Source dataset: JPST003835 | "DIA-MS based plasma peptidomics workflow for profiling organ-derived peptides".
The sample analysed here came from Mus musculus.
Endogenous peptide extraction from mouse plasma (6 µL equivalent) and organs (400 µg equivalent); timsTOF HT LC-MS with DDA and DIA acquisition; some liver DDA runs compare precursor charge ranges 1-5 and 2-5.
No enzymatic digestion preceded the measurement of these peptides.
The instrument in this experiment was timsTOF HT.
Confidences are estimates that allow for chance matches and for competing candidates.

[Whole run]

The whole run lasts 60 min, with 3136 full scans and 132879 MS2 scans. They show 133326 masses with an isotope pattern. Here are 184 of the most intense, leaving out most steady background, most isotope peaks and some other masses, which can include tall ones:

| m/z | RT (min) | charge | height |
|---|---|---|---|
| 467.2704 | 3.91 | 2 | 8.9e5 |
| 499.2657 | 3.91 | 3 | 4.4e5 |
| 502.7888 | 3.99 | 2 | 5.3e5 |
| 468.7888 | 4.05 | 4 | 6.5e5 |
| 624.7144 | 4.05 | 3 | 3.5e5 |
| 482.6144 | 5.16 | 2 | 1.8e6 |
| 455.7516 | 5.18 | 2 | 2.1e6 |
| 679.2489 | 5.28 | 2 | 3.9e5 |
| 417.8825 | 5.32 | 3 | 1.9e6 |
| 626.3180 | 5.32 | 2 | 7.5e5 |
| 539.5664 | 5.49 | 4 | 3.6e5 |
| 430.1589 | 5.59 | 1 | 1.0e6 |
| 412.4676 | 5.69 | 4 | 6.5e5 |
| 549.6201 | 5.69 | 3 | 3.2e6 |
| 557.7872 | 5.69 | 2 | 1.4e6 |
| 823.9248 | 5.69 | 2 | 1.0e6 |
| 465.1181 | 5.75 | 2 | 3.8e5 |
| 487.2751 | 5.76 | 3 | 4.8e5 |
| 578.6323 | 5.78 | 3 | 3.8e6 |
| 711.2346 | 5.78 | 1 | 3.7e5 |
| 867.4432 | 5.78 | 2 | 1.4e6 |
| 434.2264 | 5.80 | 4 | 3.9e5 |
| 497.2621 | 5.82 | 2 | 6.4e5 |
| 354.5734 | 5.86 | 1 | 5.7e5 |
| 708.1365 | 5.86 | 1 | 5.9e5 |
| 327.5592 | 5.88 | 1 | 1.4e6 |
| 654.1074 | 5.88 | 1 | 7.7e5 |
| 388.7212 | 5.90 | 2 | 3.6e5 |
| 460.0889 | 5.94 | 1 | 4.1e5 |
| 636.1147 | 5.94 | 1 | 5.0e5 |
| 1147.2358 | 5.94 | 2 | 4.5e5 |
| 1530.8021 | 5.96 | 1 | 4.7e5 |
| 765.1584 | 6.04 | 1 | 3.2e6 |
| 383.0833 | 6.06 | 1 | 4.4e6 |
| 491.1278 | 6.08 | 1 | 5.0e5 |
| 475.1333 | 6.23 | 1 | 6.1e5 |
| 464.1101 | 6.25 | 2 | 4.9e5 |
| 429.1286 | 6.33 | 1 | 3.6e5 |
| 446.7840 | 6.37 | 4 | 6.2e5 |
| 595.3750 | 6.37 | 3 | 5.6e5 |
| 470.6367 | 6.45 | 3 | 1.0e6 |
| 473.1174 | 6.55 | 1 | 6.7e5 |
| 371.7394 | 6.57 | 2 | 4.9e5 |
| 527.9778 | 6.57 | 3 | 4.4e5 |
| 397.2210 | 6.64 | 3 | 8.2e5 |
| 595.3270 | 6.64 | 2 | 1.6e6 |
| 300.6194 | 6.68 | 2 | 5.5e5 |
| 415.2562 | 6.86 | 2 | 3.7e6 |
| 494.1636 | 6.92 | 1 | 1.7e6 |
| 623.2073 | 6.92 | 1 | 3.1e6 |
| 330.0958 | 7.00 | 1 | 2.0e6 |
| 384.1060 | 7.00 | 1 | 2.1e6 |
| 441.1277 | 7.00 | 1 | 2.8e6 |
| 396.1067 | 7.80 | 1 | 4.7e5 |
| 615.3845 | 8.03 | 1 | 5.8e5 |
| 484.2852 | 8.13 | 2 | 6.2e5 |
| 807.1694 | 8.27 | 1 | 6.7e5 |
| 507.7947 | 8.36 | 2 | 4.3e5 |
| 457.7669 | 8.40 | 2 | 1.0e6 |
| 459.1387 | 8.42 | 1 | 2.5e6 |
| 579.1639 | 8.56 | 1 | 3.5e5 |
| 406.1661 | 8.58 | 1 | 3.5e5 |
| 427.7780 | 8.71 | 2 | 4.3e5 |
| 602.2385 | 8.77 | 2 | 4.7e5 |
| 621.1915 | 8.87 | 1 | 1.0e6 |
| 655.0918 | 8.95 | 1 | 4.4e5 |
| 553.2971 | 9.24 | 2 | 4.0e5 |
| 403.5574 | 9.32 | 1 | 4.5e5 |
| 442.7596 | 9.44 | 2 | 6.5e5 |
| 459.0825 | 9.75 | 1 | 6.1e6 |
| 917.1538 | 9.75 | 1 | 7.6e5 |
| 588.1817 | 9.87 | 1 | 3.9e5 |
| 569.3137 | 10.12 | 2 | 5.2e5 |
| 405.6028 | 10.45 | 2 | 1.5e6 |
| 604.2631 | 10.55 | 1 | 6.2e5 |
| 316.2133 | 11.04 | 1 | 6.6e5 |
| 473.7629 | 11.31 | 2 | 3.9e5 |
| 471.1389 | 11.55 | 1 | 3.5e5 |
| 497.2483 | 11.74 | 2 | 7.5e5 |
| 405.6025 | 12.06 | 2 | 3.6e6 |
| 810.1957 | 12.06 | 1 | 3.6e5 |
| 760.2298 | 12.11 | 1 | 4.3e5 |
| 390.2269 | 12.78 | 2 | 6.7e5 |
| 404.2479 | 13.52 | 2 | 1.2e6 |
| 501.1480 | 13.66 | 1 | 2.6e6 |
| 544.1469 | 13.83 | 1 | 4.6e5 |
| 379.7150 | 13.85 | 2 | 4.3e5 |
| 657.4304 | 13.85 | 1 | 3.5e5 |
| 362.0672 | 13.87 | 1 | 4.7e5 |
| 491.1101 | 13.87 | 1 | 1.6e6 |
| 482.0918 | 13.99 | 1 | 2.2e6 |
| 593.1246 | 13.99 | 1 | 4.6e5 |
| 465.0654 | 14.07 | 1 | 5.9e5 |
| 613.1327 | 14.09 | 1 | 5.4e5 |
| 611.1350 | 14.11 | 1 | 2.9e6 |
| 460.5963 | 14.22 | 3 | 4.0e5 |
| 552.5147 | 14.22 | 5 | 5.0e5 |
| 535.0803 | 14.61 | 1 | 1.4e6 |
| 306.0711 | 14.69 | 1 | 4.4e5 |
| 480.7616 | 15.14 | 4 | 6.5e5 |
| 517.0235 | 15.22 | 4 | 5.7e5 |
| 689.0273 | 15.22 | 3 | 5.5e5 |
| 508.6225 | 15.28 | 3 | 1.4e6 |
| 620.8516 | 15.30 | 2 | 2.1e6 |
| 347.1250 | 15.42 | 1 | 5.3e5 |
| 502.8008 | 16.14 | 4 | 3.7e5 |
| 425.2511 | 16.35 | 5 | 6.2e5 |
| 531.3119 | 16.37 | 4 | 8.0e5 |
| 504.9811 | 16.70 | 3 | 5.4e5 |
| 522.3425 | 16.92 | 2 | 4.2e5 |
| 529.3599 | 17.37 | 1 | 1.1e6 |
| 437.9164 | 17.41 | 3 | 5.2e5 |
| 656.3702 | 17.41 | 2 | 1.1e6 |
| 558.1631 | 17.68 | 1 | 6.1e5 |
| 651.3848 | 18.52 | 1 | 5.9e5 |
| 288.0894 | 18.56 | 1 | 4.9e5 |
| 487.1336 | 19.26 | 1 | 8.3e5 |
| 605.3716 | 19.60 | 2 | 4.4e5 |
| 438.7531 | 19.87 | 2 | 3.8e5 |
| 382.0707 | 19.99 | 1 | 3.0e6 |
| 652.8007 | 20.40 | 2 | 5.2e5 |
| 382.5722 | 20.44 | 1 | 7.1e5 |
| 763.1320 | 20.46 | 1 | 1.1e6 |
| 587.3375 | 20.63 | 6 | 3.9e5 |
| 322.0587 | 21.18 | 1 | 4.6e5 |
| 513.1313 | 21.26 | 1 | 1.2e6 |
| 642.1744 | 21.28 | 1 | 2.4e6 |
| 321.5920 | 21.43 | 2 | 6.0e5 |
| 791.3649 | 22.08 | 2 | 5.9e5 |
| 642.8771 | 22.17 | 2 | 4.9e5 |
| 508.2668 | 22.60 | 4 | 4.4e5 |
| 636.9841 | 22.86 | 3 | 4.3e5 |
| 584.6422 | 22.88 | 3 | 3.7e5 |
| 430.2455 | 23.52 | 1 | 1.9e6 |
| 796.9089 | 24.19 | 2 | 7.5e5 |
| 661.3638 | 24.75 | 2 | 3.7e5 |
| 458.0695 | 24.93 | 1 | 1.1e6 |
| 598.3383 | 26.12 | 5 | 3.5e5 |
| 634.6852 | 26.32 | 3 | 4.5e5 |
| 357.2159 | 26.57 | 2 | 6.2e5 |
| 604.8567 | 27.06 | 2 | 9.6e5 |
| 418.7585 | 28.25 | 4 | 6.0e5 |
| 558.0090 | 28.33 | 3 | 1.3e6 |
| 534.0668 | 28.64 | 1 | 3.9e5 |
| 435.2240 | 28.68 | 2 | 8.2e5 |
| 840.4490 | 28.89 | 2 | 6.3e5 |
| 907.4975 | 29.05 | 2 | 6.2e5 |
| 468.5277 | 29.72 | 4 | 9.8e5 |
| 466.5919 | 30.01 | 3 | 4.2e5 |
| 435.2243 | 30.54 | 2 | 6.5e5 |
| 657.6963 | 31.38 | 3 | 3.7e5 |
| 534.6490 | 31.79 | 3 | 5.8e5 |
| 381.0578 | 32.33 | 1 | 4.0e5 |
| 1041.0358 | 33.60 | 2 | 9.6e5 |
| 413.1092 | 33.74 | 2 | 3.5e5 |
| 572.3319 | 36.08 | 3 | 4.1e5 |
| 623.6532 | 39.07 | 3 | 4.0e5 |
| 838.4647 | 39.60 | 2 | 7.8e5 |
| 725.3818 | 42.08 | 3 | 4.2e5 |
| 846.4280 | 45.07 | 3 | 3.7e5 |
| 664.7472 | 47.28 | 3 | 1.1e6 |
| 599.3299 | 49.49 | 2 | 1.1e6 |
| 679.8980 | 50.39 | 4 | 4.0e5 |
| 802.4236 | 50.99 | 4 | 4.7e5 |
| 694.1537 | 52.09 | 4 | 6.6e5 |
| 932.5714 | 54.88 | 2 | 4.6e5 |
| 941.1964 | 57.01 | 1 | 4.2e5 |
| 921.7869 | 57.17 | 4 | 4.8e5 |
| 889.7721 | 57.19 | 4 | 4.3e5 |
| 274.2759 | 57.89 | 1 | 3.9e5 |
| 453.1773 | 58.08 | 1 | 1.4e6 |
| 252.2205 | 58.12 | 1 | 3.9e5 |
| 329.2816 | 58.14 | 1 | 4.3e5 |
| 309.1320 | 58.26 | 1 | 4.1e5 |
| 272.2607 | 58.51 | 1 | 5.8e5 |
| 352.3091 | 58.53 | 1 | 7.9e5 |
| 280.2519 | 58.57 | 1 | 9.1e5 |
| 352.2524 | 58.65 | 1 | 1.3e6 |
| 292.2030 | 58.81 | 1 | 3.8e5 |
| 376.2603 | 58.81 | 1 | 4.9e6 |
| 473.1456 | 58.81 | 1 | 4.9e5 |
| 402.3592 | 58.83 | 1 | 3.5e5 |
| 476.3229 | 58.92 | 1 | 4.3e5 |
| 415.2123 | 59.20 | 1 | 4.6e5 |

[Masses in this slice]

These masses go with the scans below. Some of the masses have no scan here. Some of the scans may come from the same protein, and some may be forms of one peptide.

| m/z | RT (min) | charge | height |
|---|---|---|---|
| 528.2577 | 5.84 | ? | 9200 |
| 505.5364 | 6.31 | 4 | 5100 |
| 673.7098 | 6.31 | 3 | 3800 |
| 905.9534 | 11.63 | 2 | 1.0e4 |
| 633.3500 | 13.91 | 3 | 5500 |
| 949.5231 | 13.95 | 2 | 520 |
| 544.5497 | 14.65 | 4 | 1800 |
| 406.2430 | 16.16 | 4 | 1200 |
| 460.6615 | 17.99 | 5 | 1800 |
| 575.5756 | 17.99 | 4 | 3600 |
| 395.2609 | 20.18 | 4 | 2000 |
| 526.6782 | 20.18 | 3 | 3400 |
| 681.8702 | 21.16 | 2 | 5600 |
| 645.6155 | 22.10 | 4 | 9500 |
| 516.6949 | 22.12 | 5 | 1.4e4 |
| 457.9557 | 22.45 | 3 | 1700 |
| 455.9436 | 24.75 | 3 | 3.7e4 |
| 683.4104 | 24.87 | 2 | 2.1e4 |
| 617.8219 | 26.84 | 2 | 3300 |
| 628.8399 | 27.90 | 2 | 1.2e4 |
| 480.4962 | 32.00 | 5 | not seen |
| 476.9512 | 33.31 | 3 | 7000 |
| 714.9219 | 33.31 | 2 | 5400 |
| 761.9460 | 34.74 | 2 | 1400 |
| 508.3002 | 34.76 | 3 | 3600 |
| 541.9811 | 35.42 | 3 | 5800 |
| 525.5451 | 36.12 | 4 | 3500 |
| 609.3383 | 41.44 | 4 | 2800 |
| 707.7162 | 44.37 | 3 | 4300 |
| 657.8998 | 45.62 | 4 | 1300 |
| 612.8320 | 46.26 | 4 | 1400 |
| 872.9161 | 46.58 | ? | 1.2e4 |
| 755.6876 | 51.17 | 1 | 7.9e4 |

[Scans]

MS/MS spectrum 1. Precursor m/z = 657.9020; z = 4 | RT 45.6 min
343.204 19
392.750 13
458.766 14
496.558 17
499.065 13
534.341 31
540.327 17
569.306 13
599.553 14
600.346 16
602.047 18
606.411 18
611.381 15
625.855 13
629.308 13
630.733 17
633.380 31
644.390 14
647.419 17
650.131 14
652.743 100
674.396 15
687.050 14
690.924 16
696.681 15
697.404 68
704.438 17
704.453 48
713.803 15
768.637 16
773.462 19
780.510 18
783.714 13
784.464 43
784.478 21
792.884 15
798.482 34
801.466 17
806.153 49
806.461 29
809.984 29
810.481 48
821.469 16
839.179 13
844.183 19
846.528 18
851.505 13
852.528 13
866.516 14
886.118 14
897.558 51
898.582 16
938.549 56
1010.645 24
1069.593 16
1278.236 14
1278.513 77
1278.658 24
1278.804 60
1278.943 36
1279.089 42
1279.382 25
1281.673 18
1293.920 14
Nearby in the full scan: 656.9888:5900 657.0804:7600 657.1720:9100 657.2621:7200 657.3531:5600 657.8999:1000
Peaks accounted for:
697.404,y_12(2+)
938.549,y_8
897.558,b_9
806.153,y_22(3+)
810.481,y_14(2+) 13C
704.453,y_6
784.464,b_8
534.341,y_4
809.984,y_14(2+)
1010.645,b_10
780.510,b_15(2+)
801.466,y_14-17(2+)
540.327,y_14(3+)
647.419,y_5
1069.593,y_9
866.516,y_15(2+)
851.505,y_7
Top hit: VIVTRSGAILPKPVKMSFGLLRVF, 90%
Protein: Essential MCU regulator, mitochondrial (Smdt1, Q9DB10)

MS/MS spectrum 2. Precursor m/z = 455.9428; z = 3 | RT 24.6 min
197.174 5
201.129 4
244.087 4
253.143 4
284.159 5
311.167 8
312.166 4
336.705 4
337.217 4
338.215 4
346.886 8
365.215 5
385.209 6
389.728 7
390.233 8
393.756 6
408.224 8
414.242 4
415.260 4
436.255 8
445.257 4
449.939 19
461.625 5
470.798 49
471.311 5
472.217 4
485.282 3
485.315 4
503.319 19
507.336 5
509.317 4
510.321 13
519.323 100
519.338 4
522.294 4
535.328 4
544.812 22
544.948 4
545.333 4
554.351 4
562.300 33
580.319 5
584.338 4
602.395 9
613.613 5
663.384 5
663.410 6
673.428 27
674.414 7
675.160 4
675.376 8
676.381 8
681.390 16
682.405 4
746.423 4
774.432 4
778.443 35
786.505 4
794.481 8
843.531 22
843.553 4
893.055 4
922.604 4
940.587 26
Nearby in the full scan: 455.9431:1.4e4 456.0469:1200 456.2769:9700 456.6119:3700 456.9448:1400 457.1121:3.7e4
Peaks accounted for:
519.323,y_10(2+)
470.798,y_9(2+)
562.300,b_6-18
673.428,y_6
940.587,y_9
843.531,y_8
544.812,b_11-18(2+)
449.939,prec-18(3+)
503.319,y_4
510.321,y_10-18(2+)
602.395,y_5
436.255,int. PPGLA
311.167,b_3-18
408.224,b_4-18
675.376,b_7-18
393.756,y_7(2+)
580.319,b_6
337.217,y_6(2+)
485.315,y_4-18
746.423,b_8-18
535.328,int. PPGLAV
786.505,y_7
Top hit: QSLPPGLAVKDLK, 99%
Protein: Large ribosomal subunit protein eL38 (Rpl38, Q9JJI8)

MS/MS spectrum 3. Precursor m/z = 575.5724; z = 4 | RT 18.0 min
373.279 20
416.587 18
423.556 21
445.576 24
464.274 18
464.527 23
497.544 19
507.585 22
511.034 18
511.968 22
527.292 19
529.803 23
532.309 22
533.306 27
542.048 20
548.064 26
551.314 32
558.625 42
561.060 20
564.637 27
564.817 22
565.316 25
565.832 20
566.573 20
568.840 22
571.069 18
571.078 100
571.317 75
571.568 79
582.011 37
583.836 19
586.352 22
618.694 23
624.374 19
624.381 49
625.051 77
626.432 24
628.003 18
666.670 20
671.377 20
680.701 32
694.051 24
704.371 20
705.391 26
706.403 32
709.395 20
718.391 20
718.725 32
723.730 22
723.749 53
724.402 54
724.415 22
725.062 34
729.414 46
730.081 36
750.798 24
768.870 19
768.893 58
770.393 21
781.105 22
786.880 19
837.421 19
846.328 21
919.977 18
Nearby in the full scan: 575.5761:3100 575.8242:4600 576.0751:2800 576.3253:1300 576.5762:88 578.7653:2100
Peaks accounted for:
571.568,prec-17(4+) 13C
571.317,prec-17(4+)
768.893,b_14(2+)
729.414,y_19(3+)
558.625,b_15(3+)
680.701,b_18(3+)
718.725,b_19(3+) 13C
626.432,y_5
373.279,y_3
704.371,b_13(2+)
718.391,b_19(3+)
837.421,b_15(2+)
624.374,y_16(3+)
571.069,prec-18(4+)
Top hit: (ac)-AAEDPATRRVQVAEHPRLLK, 90%
Protein: N-acetylgalactosamine kinase (Galk2, Q68FH4)

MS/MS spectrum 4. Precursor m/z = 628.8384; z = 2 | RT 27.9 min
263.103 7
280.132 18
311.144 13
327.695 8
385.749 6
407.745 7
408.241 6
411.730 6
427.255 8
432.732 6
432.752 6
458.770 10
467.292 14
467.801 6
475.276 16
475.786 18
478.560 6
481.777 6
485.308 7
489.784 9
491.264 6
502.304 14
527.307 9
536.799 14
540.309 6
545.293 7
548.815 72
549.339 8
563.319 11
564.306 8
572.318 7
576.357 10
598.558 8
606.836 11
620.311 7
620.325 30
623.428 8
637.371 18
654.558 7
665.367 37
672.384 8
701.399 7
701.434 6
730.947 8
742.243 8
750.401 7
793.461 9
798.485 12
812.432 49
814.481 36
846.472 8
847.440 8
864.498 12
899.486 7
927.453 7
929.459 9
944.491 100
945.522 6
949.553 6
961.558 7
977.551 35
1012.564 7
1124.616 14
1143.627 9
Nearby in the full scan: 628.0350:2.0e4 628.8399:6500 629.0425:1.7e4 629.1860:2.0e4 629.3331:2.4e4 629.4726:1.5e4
Peaks accounted for:
944.491,y_7
665.367,int. PKLYY
814.481,b_7
977.551,b_8
620.325,prec-17(2+)
280.132,y_2
536.799,y_8(2+)
1124.616,b_9
502.304,int. PKLY
1143.627,y_9
847.440,y_6
407.745,b_7(2+)
263.103,y_2-17
572.318,y_9(2+)
927.453,y_7-17
949.553,a_8
Top hit: (ac)-AAKPKLYYFN, 99%
Protein: Glutathione S-transferase A4 (Gsta4, P24472)

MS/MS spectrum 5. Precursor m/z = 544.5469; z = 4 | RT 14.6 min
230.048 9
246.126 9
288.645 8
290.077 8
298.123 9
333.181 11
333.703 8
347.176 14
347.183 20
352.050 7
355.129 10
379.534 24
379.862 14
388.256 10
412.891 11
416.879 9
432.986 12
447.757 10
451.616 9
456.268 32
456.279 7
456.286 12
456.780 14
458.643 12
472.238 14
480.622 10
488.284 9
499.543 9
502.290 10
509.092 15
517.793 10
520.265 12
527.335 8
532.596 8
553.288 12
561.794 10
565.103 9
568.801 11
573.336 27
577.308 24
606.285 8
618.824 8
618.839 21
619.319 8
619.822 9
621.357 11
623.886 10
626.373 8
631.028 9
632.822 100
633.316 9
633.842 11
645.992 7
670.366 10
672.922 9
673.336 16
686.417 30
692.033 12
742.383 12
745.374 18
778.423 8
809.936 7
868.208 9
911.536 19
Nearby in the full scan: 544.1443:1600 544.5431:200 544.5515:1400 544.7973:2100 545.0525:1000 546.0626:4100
Peaks accounted for:
632.822,b_11(2+)
456.268,y_9(2+)
686.417,y_7
573.336,y_6
379.534,b_10(3+)
347.183,b_9(3+)
911.536,y_9
745.374,b_13(2+)
520.265,b_9(2+)
568.801,b_10(2+)
502.290,y_5
447.757,y_9-17(2+)
388.256,y_4
Top hit: (ac)-SGGRRKEEPPQPQLANGALK, 90%
Protein: GEL complex subunit OPTI (Rab5if, Q9CQT9)

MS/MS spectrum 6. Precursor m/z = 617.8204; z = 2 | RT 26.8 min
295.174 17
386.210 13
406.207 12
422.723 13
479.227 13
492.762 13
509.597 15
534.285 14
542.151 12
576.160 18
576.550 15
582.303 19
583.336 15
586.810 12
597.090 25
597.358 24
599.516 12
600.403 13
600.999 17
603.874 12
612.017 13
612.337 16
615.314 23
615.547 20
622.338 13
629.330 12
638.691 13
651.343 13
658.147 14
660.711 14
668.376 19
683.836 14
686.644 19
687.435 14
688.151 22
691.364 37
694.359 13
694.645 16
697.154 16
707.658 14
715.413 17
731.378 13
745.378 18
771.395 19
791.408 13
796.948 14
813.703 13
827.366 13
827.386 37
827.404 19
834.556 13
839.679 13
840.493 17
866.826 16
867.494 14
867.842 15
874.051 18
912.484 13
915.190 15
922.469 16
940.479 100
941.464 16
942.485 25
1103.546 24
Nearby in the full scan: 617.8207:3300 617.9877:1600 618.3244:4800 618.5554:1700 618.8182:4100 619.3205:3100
Peaks accounted for:
940.479,b_9
691.364,y_6
827.386,b_8
1103.546,b_10
922.469,b_9-18
912.484,a_9
386.210,b_3
Top hit: KQEGTPEGLYL, 95%
Protein: 26S proteasome regulatory subunit 4 (Psmc1, P62192)

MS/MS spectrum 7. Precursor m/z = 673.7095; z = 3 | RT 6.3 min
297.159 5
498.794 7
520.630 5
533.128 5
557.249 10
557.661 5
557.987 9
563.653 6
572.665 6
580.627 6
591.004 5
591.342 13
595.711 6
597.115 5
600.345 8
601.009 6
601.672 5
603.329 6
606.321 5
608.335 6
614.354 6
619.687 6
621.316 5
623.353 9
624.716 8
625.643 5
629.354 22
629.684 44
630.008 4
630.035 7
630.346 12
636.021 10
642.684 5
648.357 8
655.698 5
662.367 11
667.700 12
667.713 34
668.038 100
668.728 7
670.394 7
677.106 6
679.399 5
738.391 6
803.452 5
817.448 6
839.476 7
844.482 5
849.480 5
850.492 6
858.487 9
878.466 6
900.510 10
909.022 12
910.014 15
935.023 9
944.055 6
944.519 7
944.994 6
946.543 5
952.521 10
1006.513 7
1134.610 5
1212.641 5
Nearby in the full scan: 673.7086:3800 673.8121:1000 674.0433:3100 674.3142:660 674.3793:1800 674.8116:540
Peaks accounted for:
668.038,prec-17(3+)
909.022,b_18(2+)
667.700,prec-18(3+)
900.510,b_18-17(2+)
952.521,b_19(2+)
623.353,y_12-17(2+)
858.487,b_17(2+)
839.476,y_16(2+)
498.794,b_10-17(2+)
670.394,b_7
1006.513,y_10
679.399,b_13(2+)
849.480,b_17-18(2+)
1134.610,y_11
Top hit: QAAALSKSKKSEKSGTITSP, 90%
Protein: Protein FAM76A (Fam76a, Q922G2)

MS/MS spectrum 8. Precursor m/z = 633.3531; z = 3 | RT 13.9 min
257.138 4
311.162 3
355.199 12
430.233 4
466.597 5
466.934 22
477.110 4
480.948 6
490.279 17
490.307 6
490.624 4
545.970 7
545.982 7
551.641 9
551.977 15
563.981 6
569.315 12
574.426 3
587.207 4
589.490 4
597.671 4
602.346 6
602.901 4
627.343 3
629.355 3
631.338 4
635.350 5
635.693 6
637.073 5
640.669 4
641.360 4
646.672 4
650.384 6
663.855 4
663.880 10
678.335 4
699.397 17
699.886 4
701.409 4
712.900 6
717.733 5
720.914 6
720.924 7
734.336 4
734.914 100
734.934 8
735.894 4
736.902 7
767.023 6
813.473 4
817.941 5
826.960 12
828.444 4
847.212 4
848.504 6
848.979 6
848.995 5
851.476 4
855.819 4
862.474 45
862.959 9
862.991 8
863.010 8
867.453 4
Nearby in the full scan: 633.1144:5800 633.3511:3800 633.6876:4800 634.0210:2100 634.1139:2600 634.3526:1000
Peaks accounted for:
734.914,b_16(2+)
862.474,b_19(2+)
699.397,b_15(2+)
355.199,int. PSAV
826.960,b_18(2+)
663.880,b_14(2+)
430.233,y_5
Top hit: AAPRRAPAAQPPAAAAPSAVG, 90%
Protein: Coiled-coil-helix-coiled-coil-helix domain-containing protein 2 (Chchd2, Q9D1L0)

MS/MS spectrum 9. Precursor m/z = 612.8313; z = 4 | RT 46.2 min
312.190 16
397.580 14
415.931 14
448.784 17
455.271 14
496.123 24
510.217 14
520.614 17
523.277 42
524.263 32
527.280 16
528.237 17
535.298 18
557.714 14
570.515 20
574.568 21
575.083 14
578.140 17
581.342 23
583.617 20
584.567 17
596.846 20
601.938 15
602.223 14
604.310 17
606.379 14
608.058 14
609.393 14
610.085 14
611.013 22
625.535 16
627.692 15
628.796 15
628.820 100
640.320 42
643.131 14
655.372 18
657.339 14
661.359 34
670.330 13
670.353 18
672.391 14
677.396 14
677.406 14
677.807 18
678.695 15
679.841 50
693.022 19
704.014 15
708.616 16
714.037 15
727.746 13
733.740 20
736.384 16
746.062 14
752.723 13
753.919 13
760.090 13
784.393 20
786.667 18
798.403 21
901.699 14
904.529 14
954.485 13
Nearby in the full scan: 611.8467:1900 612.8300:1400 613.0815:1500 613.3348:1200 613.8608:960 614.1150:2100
Peaks accounted for:
628.820,y_10(2+)
640.320,b_5
523.277,y_13(3+)
596.846,b_10(2+)
784.393,y_13(2+)
312.190,int. PLT
510.217,b_4-17
670.330,y_11-18(2+)
Top hit: NHFQIKLPLTPPNWKSFLMH, 30%
Protein: Cytidine monophosphate-N-acetylneuraminic acid hydroxylase (Cmah, Q61419), if the peptide is right

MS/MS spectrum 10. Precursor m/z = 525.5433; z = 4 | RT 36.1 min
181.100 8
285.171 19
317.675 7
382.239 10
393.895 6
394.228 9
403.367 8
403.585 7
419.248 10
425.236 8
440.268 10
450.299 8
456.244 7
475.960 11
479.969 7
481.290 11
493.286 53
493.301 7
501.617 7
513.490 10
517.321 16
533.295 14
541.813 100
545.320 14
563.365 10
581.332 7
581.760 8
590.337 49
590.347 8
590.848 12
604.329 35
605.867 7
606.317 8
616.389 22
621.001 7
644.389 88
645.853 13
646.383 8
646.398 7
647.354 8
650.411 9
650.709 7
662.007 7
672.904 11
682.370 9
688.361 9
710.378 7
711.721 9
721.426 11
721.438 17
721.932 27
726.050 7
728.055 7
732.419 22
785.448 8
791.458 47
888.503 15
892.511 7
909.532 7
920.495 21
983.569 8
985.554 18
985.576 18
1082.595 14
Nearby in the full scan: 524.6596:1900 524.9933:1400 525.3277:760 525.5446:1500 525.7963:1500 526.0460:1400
Peaks accounted for:
541.813,y_10(2+)
644.389,b_6
493.286,y_9(2+)
590.337,y_11(2+)
791.458,b_7
604.329,y_5
732.419,y_6
920.495,b_8
285.171,b_3
985.554,y_9
888.503,y_8
533.295,y_4
1082.595,y_10
545.320,b_5
645.853,y_12-18(2+)
419.248,y_3
394.228,y_11(3+) 13C
892.511,a_8
393.895,y_11(3+)
Top hit: AGRIFVFEPPPGVKANMLR, 99%
Protein: Cytoplasmic dynein 1 heavy chain 1 (Dync1h1, Q9JHU4)

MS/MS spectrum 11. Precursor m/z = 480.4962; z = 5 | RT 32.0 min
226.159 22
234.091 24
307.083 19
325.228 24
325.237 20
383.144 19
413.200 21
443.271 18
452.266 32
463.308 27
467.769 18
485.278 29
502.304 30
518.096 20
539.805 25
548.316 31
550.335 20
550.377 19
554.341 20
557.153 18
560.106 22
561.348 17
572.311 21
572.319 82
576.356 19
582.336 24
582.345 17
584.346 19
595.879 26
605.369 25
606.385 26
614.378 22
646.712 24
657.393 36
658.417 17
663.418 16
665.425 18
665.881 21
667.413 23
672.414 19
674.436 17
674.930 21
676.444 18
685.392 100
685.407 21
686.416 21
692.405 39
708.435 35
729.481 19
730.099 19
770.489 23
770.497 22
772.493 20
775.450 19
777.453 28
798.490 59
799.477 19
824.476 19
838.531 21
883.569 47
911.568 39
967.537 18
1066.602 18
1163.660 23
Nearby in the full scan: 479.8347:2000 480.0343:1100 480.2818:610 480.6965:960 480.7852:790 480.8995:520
Peaks accounted for:
692.405,y_6
605.369,y_5
582.336,y_10(2+)
1163.660,y_10
554.341,b_11(2+)
550.335,y_10-64(2+)
799.477,y_14-17(2+)
967.537,y_8
1066.602,y_9
658.417,b_13-17(2+)
Top hit: VIVTRSGAILPKPVKM(ox)SFGLLR, 90%
Protein: Essential MCU regulator, mitochondrial (Smdt1, Q9DB10)

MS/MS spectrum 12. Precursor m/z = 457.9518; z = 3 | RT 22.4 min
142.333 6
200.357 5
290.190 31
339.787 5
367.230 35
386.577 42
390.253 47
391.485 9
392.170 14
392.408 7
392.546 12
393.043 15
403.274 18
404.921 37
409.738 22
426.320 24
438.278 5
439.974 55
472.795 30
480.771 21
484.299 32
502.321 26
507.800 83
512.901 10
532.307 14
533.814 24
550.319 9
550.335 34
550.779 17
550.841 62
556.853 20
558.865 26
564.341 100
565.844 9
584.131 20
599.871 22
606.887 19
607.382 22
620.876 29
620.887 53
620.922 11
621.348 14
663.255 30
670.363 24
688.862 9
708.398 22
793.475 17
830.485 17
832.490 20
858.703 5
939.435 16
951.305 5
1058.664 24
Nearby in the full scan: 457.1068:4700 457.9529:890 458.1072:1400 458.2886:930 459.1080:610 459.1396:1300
Peaks accounted for: no assignments
Top hit: no confident match

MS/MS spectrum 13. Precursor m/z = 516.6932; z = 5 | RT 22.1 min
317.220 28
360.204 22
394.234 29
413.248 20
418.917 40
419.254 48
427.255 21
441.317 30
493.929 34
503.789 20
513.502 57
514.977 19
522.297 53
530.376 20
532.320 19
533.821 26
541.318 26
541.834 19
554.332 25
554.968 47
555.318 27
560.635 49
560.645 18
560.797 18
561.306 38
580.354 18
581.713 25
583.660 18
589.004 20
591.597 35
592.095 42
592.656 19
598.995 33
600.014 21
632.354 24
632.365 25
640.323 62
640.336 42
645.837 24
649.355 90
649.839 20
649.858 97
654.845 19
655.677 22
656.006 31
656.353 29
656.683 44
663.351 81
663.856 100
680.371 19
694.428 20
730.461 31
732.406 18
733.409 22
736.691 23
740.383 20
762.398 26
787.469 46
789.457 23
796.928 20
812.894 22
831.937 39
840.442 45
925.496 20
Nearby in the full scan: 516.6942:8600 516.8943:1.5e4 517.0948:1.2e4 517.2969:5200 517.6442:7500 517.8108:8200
Peaks accounted for:
663.856,b_11(2+) 13C
663.351,b_11(2+)
560.635,b_15(3+)
419.254,y_13(3+) 13C
787.469,y_8
840.442,b_15(2+)
418.917,y_13(3+)
831.937,b_15-17(2+)
493.929,b_13(3+)
656.006,b_18(3+) 13C
441.317,int. AKKL
394.234,y_8(2+)
317.220,y_3
655.677,b_18(3+)
740.383,b_13(2+)
925.496,b_17(2+)
796.928,b_14(2+)
541.834,y_11-18(2+)
654.845,b_11-17(2+)
Top hit: SEYRPKIKGEHPGLSIGDVAKKLG, 90%
Protein: High mobility group protein B1 (Hmgb1, P63158)

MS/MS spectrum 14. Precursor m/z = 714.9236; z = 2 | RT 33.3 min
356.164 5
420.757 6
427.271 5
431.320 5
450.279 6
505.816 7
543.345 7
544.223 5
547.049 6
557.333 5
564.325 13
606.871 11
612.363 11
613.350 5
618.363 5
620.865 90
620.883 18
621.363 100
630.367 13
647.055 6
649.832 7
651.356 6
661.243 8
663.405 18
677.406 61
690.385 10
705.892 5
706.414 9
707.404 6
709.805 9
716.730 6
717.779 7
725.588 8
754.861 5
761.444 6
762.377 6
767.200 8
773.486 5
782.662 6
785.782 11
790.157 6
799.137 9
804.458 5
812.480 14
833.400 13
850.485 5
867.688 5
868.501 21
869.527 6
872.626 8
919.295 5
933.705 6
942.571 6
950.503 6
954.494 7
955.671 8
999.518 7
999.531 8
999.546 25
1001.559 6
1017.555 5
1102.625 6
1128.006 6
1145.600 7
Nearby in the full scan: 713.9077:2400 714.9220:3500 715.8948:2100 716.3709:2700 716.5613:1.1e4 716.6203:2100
Peaks accounted for:
621.363,y_12-17(2+)
620.865,b_12(2+)
677.406,b_13(2+)
999.546,b_10
868.501,b_9
564.325,b_11(2+)
706.414,prec-17(2+)
1102.625,y_11
850.485,b_9-18
618.363,y_6
Top hit: AVRSVLANGMKLLG, 99%
Protein: Probable arginine--tRNA ligase, mitochondrial (Rars2, Q3U186)

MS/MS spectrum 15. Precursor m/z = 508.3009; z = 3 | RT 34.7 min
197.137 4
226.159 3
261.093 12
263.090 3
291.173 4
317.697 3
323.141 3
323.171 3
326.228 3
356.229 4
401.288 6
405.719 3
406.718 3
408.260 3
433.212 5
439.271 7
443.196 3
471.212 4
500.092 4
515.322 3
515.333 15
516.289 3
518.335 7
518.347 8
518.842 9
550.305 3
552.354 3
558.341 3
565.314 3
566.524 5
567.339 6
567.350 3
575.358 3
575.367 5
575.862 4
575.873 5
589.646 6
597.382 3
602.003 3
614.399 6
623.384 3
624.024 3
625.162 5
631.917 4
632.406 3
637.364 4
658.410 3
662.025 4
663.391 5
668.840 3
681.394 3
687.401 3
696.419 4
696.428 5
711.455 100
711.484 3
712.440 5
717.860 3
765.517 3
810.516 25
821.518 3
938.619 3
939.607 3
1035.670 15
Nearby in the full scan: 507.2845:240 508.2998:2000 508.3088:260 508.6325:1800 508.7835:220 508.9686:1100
Peaks accounted for:
711.455,y_6
810.516,y_7
515.333,y_4
1035.670,y_9
261.093,b_2
518.335,y_9(2+)
614.399,y_5
401.288,y_3
575.862,y_10(2+) 13C
696.419,y_12(2+)
356.229,y_6(2+)
575.358,y_10(2+)
938.619,y_8
623.384,y_11-17(2+)
406.718,b_7(2+)
597.382,y_5-17
Top hit: MEINPKVPVNLLR, 99%
Protein: Cytoplasmic dynein 1 heavy chain 1 (Dync1h1, Q9JHU4)

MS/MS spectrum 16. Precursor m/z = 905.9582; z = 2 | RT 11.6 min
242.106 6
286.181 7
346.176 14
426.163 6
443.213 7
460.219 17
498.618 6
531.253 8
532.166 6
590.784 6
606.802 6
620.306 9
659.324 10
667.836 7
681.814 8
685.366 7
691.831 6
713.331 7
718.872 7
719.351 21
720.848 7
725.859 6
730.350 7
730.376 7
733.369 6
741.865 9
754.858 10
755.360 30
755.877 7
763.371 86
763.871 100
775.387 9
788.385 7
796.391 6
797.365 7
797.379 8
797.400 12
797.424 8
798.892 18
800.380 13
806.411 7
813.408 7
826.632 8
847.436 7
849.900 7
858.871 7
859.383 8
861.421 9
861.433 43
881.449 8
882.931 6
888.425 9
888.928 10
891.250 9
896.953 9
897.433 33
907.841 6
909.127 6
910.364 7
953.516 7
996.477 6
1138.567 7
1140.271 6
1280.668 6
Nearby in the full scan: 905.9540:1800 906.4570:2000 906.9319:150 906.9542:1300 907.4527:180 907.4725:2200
Peaks accounted for:
763.871,y_15(2+) 13C
763.371,y_15(2+)
897.433,prec-17(2+)
798.892,y_16(2+)
460.219,y_4
346.176,y_3
797.400,b_16(2+)
754.858,y_15-17(2+)
659.324,y_6
861.421,b_17(2+)
896.953,prec-18(2+)
531.253,y_5
859.383,y_8
286.181,b_3
730.350,y_7
788.385,b_16-18(2+)
667.836,b_14-17(2+)
713.331,y_7-17
733.369,b_15(2+)
1280.668,b_13
Top hit: LTAPPGSKEAEAQANQQA, 99%
Protein: Adapter Sh3bgrl (Sh3bgrl, Q9JJU8)

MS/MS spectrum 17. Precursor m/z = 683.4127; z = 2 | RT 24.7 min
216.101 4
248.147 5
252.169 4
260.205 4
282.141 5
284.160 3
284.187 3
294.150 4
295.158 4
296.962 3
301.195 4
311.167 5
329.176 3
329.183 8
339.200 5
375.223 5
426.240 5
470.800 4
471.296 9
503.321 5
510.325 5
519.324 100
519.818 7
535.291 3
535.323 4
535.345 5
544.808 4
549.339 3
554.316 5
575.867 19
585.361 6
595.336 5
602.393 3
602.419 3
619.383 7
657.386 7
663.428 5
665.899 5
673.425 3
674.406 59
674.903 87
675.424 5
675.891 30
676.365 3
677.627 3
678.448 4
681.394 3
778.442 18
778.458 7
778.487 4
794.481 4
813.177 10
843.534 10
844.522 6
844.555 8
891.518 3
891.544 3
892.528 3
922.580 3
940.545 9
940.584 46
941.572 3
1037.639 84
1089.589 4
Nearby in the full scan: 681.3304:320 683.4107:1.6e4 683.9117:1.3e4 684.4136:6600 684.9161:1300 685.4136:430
Same neutral mass as scan 2, in a different charge state and at about the same time. The peaks in common include that scan's y_4, y_5, y_6, y_8, y_9, y_9(2+) and y_10(2+).
Peaks accounted for:
519.324,y_10(2+)
674.903,prec-17(2+)
1037.639,y_10
674.406,prec-18(2+)
940.584,y_9
575.867,y_11(2+)
843.534,y_8
329.183,b_3
619.383,y_12(2+)
585.361,y_5-17
426.240,b_4
510.325,y_10-18(2+)
503.321,y_4
375.223,y_3
311.167,b_3-18
216.101,b_2
544.808,b_11-18(2+)
470.800,y_9(2+)
1089.589,b_11-17
535.323,int. PPGLAV
922.580,y_9-18
602.393,y_5
676.365,b_7-17
673.425,y_6
Top hit: QSLPPGLAVKDLK, 99%
Protein: Large ribosomal subunit protein eL38 (Rpl38, Q9JJI8)

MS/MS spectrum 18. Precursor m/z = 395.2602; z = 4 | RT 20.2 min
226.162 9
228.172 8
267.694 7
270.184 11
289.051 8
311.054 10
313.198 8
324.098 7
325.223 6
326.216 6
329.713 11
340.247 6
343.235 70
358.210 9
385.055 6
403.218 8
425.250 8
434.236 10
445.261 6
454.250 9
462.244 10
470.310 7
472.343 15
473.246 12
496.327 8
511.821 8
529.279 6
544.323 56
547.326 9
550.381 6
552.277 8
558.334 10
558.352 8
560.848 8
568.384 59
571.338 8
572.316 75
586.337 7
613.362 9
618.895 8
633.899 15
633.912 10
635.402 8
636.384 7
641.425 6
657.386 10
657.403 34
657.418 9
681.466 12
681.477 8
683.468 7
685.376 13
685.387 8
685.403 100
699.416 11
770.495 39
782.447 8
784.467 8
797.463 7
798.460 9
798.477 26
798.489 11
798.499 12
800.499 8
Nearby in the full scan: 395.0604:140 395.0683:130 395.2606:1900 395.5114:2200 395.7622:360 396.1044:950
Peaks accounted for:
343.235,y_3
568.384,y_5
633.899,y_12(2+)
681.466,y_6
228.172,y_2-18
784.467,b_8
325.223,y_3-18
Top hit: VIVTRSGAILPKPVK, 90%
Protein: Essential MCU regulator, mitochondrial (Smdt1, Q9DB10)

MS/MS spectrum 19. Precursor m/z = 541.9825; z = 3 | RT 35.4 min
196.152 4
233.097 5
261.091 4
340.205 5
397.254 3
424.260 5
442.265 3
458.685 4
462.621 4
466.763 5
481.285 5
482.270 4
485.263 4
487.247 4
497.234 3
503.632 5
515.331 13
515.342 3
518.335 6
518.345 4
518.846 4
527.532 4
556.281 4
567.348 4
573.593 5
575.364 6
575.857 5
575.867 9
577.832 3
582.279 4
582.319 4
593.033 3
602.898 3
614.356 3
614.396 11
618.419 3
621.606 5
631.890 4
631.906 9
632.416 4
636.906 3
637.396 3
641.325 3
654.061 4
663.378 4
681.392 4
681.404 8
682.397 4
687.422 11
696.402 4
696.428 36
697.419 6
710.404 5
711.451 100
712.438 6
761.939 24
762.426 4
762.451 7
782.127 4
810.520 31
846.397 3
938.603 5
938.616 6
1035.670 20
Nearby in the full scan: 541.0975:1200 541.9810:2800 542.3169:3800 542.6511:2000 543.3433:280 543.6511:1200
Against scan 15, this peptide measures about 101.04 Da heavier. The peaks in common include that scan's y_5, y_6, y_7, y_8, y_9, y_9(2+), y_10(2+) and y_12(2+).
Peaks accounted for:
711.451,y_6
696.428,y_12(2+)
810.520,y_7
761.939,y_13(2+)
1035.670,y_9
515.331,y_4
687.422,y_12-18(2+)
614.396,y_5
631.906,y_11(2+)
938.616,y_8
518.335,y_9(2+)
575.364,y_10(2+)
233.097,b_2
261.091,int. ME
397.254,y_7-17(2+)
Top hit: TMEINPKVPVNLLR, 99%
Protein: Cytoplasmic dynein 1 heavy chain 1 (Dync1h1, Q9JHU4)

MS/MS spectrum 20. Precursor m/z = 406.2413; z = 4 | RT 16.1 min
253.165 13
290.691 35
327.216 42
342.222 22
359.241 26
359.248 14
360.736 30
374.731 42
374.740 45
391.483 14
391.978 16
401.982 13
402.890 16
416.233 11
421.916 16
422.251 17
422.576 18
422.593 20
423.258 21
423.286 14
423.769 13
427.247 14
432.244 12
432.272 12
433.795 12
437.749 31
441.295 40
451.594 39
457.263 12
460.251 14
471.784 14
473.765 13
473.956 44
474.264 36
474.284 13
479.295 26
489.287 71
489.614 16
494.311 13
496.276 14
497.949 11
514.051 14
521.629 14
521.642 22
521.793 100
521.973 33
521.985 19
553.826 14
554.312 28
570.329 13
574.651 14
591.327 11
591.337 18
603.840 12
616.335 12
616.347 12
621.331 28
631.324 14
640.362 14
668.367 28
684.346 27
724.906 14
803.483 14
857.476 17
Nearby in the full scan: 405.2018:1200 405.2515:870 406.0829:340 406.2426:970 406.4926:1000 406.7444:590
Peaks accounted for:
521.793,y_9(2+)
489.287,y_13(3+)
374.731,b_7(2+)
327.216,b_3
451.594,y_12(3+)
474.264,y_4
290.691,b_5(2+)
437.749,y_7(2+)
668.367,y_12-17(2+)
621.331,y_5
684.346,int. PAPRFD
359.241,y_3
423.258,b_8(2+)
422.251,int. PRPA
857.476,y_7-17
724.906,y_13-17(2+)
401.982,prec-17(4+)
253.165,b_2-17
591.327,y_10-17(2+)
Top hit: RLGPRPAPRFDALR, 99%
Protein: Tripartite motif-containing protein 14 (Trim14, Q8BVW3)

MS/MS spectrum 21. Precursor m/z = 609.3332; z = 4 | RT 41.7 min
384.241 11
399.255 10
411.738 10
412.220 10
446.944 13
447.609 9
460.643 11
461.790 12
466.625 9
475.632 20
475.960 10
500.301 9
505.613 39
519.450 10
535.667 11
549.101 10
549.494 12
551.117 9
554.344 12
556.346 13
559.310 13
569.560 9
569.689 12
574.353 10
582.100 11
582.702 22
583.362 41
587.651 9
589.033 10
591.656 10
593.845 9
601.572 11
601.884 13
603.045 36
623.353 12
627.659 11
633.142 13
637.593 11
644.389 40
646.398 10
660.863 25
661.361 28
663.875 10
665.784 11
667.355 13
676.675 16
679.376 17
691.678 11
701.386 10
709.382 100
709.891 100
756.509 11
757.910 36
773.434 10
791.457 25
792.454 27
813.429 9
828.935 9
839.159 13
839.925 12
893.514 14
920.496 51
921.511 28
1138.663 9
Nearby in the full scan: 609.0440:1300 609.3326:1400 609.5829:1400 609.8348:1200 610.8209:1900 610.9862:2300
Against scan 10, this peptide measures about 335.16 Da heavier. The peaks in common include scan 10's b_6, b_7 and b_8. Moved by the same mass, divided by the ion's charge: scan 10's y_9(2+) to 660.863 (y_12(2+) here), y_10(2+) to 709.382 (y_13(2+) here), y_11(2+) to 757.910 (y_14(2+) here), y_11(3+) to 505.613 (y_14(3+) here).
Peaks accounted for:
709.382,y_13(2+)
920.496,b_8
644.389,b_6
505.613,y_14(3+)
757.910,y_14(2+)
661.361,y_12(2+) 13C
791.457,b_7
660.863,y_12(2+)
623.353,y_5
773.434,b_7-18
813.429,y_15-18(2+)
Top hit: AGRIFVFEPPPGVKANMLRTFS, 90%
Protein: Cytoplasmic dynein 1 heavy chain 1 (Dync1h1, Q9JHU4)

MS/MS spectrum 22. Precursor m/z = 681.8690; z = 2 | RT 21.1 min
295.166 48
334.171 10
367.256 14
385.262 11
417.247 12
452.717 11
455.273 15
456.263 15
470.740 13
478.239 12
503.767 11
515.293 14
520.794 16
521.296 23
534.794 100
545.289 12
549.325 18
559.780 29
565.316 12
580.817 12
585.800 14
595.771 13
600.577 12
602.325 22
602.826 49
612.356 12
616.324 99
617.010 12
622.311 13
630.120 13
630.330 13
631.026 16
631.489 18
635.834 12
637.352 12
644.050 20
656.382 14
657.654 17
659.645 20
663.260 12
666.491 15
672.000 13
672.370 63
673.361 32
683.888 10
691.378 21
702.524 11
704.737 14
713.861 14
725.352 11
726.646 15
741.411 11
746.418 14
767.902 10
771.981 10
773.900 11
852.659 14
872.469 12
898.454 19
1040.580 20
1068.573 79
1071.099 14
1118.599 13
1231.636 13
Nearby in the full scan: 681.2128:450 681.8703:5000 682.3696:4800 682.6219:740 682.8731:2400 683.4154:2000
Compared with scan 6, the neutral mass is about 128.10 Da heavier. Shared peaks include that scan's y_6. Moved by the same mass: that scan's b_9 to 1068.573 (b_10 here), b_10 to 1231.636 (b_11 here).
Peaks accounted for:
534.794,b_10(2+)
616.324,b_11(2+)
1068.573,b_10
672.370,b_6
295.166,y_2
673.361,prec-17(2+)
691.378,y_6
1040.580,a_10
898.454,b_8
1231.636,b_11
478.239,b_9(2+)
385.262,b_3
Top hit: KKQEGTPEGLYL, 99%
Protein: 26S proteasome regulatory subunit 4 (Psmc1, P62192)

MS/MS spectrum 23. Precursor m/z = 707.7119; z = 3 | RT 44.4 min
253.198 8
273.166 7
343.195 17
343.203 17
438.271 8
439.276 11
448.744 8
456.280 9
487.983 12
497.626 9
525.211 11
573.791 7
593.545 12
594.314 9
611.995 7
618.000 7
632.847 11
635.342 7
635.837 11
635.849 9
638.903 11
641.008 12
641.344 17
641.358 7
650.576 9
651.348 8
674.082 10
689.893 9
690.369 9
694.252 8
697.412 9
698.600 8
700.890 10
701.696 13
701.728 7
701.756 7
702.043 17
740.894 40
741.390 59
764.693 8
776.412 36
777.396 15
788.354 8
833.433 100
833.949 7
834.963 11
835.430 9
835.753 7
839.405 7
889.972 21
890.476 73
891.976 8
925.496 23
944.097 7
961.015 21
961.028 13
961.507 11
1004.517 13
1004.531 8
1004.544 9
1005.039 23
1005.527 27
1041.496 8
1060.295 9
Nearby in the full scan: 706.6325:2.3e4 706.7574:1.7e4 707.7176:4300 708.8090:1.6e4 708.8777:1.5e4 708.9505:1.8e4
Peaks accounted for:
833.433,y_14(2+)
741.390,b_14-17(2+)
740.894,y_12(2+)
776.412,y_13(2+)
925.496,y_16(2+)
961.015,y_17(2+)
889.972,y_15(2+)
702.043,prec-17(3+)
641.344,y_17(3+) 13C
343.195,b_4
641.008,y_17(3+)
834.963,b_16(2+)
456.280,b_5
438.271,b_5-18
1004.531,y_18(2+)
641.358,b_7
Top hit: LSAALNAPIQRTDFGIFRM, 90%
Protein: Methylcrotonoyl-CoA carboxylase beta chain, mitochondrial (Mccc2, Q3ULD5)

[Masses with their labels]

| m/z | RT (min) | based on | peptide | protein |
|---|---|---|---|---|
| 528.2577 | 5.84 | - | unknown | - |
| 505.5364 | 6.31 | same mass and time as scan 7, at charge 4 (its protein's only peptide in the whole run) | QAAALSKSKKSEKSGTITSP | Fam76a (rests on one peptide) |
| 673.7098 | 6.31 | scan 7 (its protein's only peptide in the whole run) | QAAALSKSKKSEKSGTITSP | Fam76a (rests on one peptide) |
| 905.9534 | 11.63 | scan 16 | LTAPPGSKEAEAQANQQA | Sh3bgrl |
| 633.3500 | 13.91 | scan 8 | AAPRRAPAAQPPAAAAPSAVG | Chchd2 |
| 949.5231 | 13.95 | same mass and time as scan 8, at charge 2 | AAPRRAPAAQPPAAAAPSAVG | Chchd2 |
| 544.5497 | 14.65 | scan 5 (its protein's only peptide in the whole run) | (ac)-SGGRRKEEPPQPQLANGALK | Rab5if (rests on one peptide) |
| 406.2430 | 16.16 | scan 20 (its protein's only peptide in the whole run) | RLGPRPAPRFDALR | Trim14 (rests on one peptide) |
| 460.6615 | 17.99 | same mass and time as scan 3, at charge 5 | (ac)-AAEDPATRRVQVAEHPRLLK | Galk2 |
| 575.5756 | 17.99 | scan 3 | (ac)-AAEDPATRRVQVAEHPRLLK | Galk2 |
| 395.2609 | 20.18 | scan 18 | VIVTRSGAILPKPVK | Smdt1 |
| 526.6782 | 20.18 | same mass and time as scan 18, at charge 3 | VIVTRSGAILPKPVK | Smdt1 |
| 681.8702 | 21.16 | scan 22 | KKQEGTPEGLYL | Psmc1 |
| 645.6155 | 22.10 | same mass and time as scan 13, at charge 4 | SEYRPKIKGEHPGLSIGDVAKKLG | Hmgb1 |
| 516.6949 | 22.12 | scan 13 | SEYRPKIKGEHPGLSIGDVAKKLG | Hmgb1 |
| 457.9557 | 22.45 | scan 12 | unknown | - |
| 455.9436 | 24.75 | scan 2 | QSLPPGLAVKDLK | Rpl38 |
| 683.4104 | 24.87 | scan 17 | QSLPPGLAVKDLK | Rpl38 |
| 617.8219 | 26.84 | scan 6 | KQEGTPEGLYL | Psmc1 |
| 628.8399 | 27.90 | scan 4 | (ac)-AAKPKLYYFN | Gsta4 |
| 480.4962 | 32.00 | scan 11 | VIVTRSGAILPKPVKM(ox)SFGLLR | Smdt1 |
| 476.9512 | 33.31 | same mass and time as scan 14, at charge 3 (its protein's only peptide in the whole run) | AVRSVLANGMKLLG | Rars2 (rests on one peptide) |
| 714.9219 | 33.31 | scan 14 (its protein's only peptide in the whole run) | AVRSVLANGMKLLG | Rars2 (rests on one peptide) |
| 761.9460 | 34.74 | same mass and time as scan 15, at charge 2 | MEINPKVPVNLLR | Dync1h1 |
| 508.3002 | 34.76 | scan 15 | MEINPKVPVNLLR | Dync1h1 |
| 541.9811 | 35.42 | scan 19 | TMEINPKVPVNLLR | Dync1h1 |
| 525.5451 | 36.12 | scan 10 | AGRIFVFEPPPGVKANMLR | Dync1h1 |
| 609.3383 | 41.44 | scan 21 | AGRIFVFEPPPGVKANMLRTFS | Dync1h1 |
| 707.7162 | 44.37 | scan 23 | LSAALNAPIQRTDFGIFRM | Mccc2 |
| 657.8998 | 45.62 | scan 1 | VIVTRSGAILPKPVKMSFGLLRVF | Smdt1 |
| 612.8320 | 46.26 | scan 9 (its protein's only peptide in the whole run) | NHFQIKLPLTPPNWKSFLMH (only a guess) | Cmah, if the peptide is right (rests on one peptide) |
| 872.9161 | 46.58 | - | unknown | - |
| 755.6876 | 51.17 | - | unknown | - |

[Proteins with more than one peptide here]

- Scans 1, 11 and 18: 3 peptides of Essential MCU regulator, mitochondrial (Smdt1, Q9DB10). These scans cover residues 48-71 of its 107 residues.
- Scans 6 and 22: 2 peptides of 26S proteasome regulatory subunit 4 (Psmc1, P62192). These scans cover residues 429-440 of its 440 residues.
- Scans 10, 15, 19 and 21: 4 peptides of Cytoplasmic dynein 1 heavy chain 1 (Dync1h1, Q9JHU4). These scans cover residues 4125-4160 of its 4644 residues.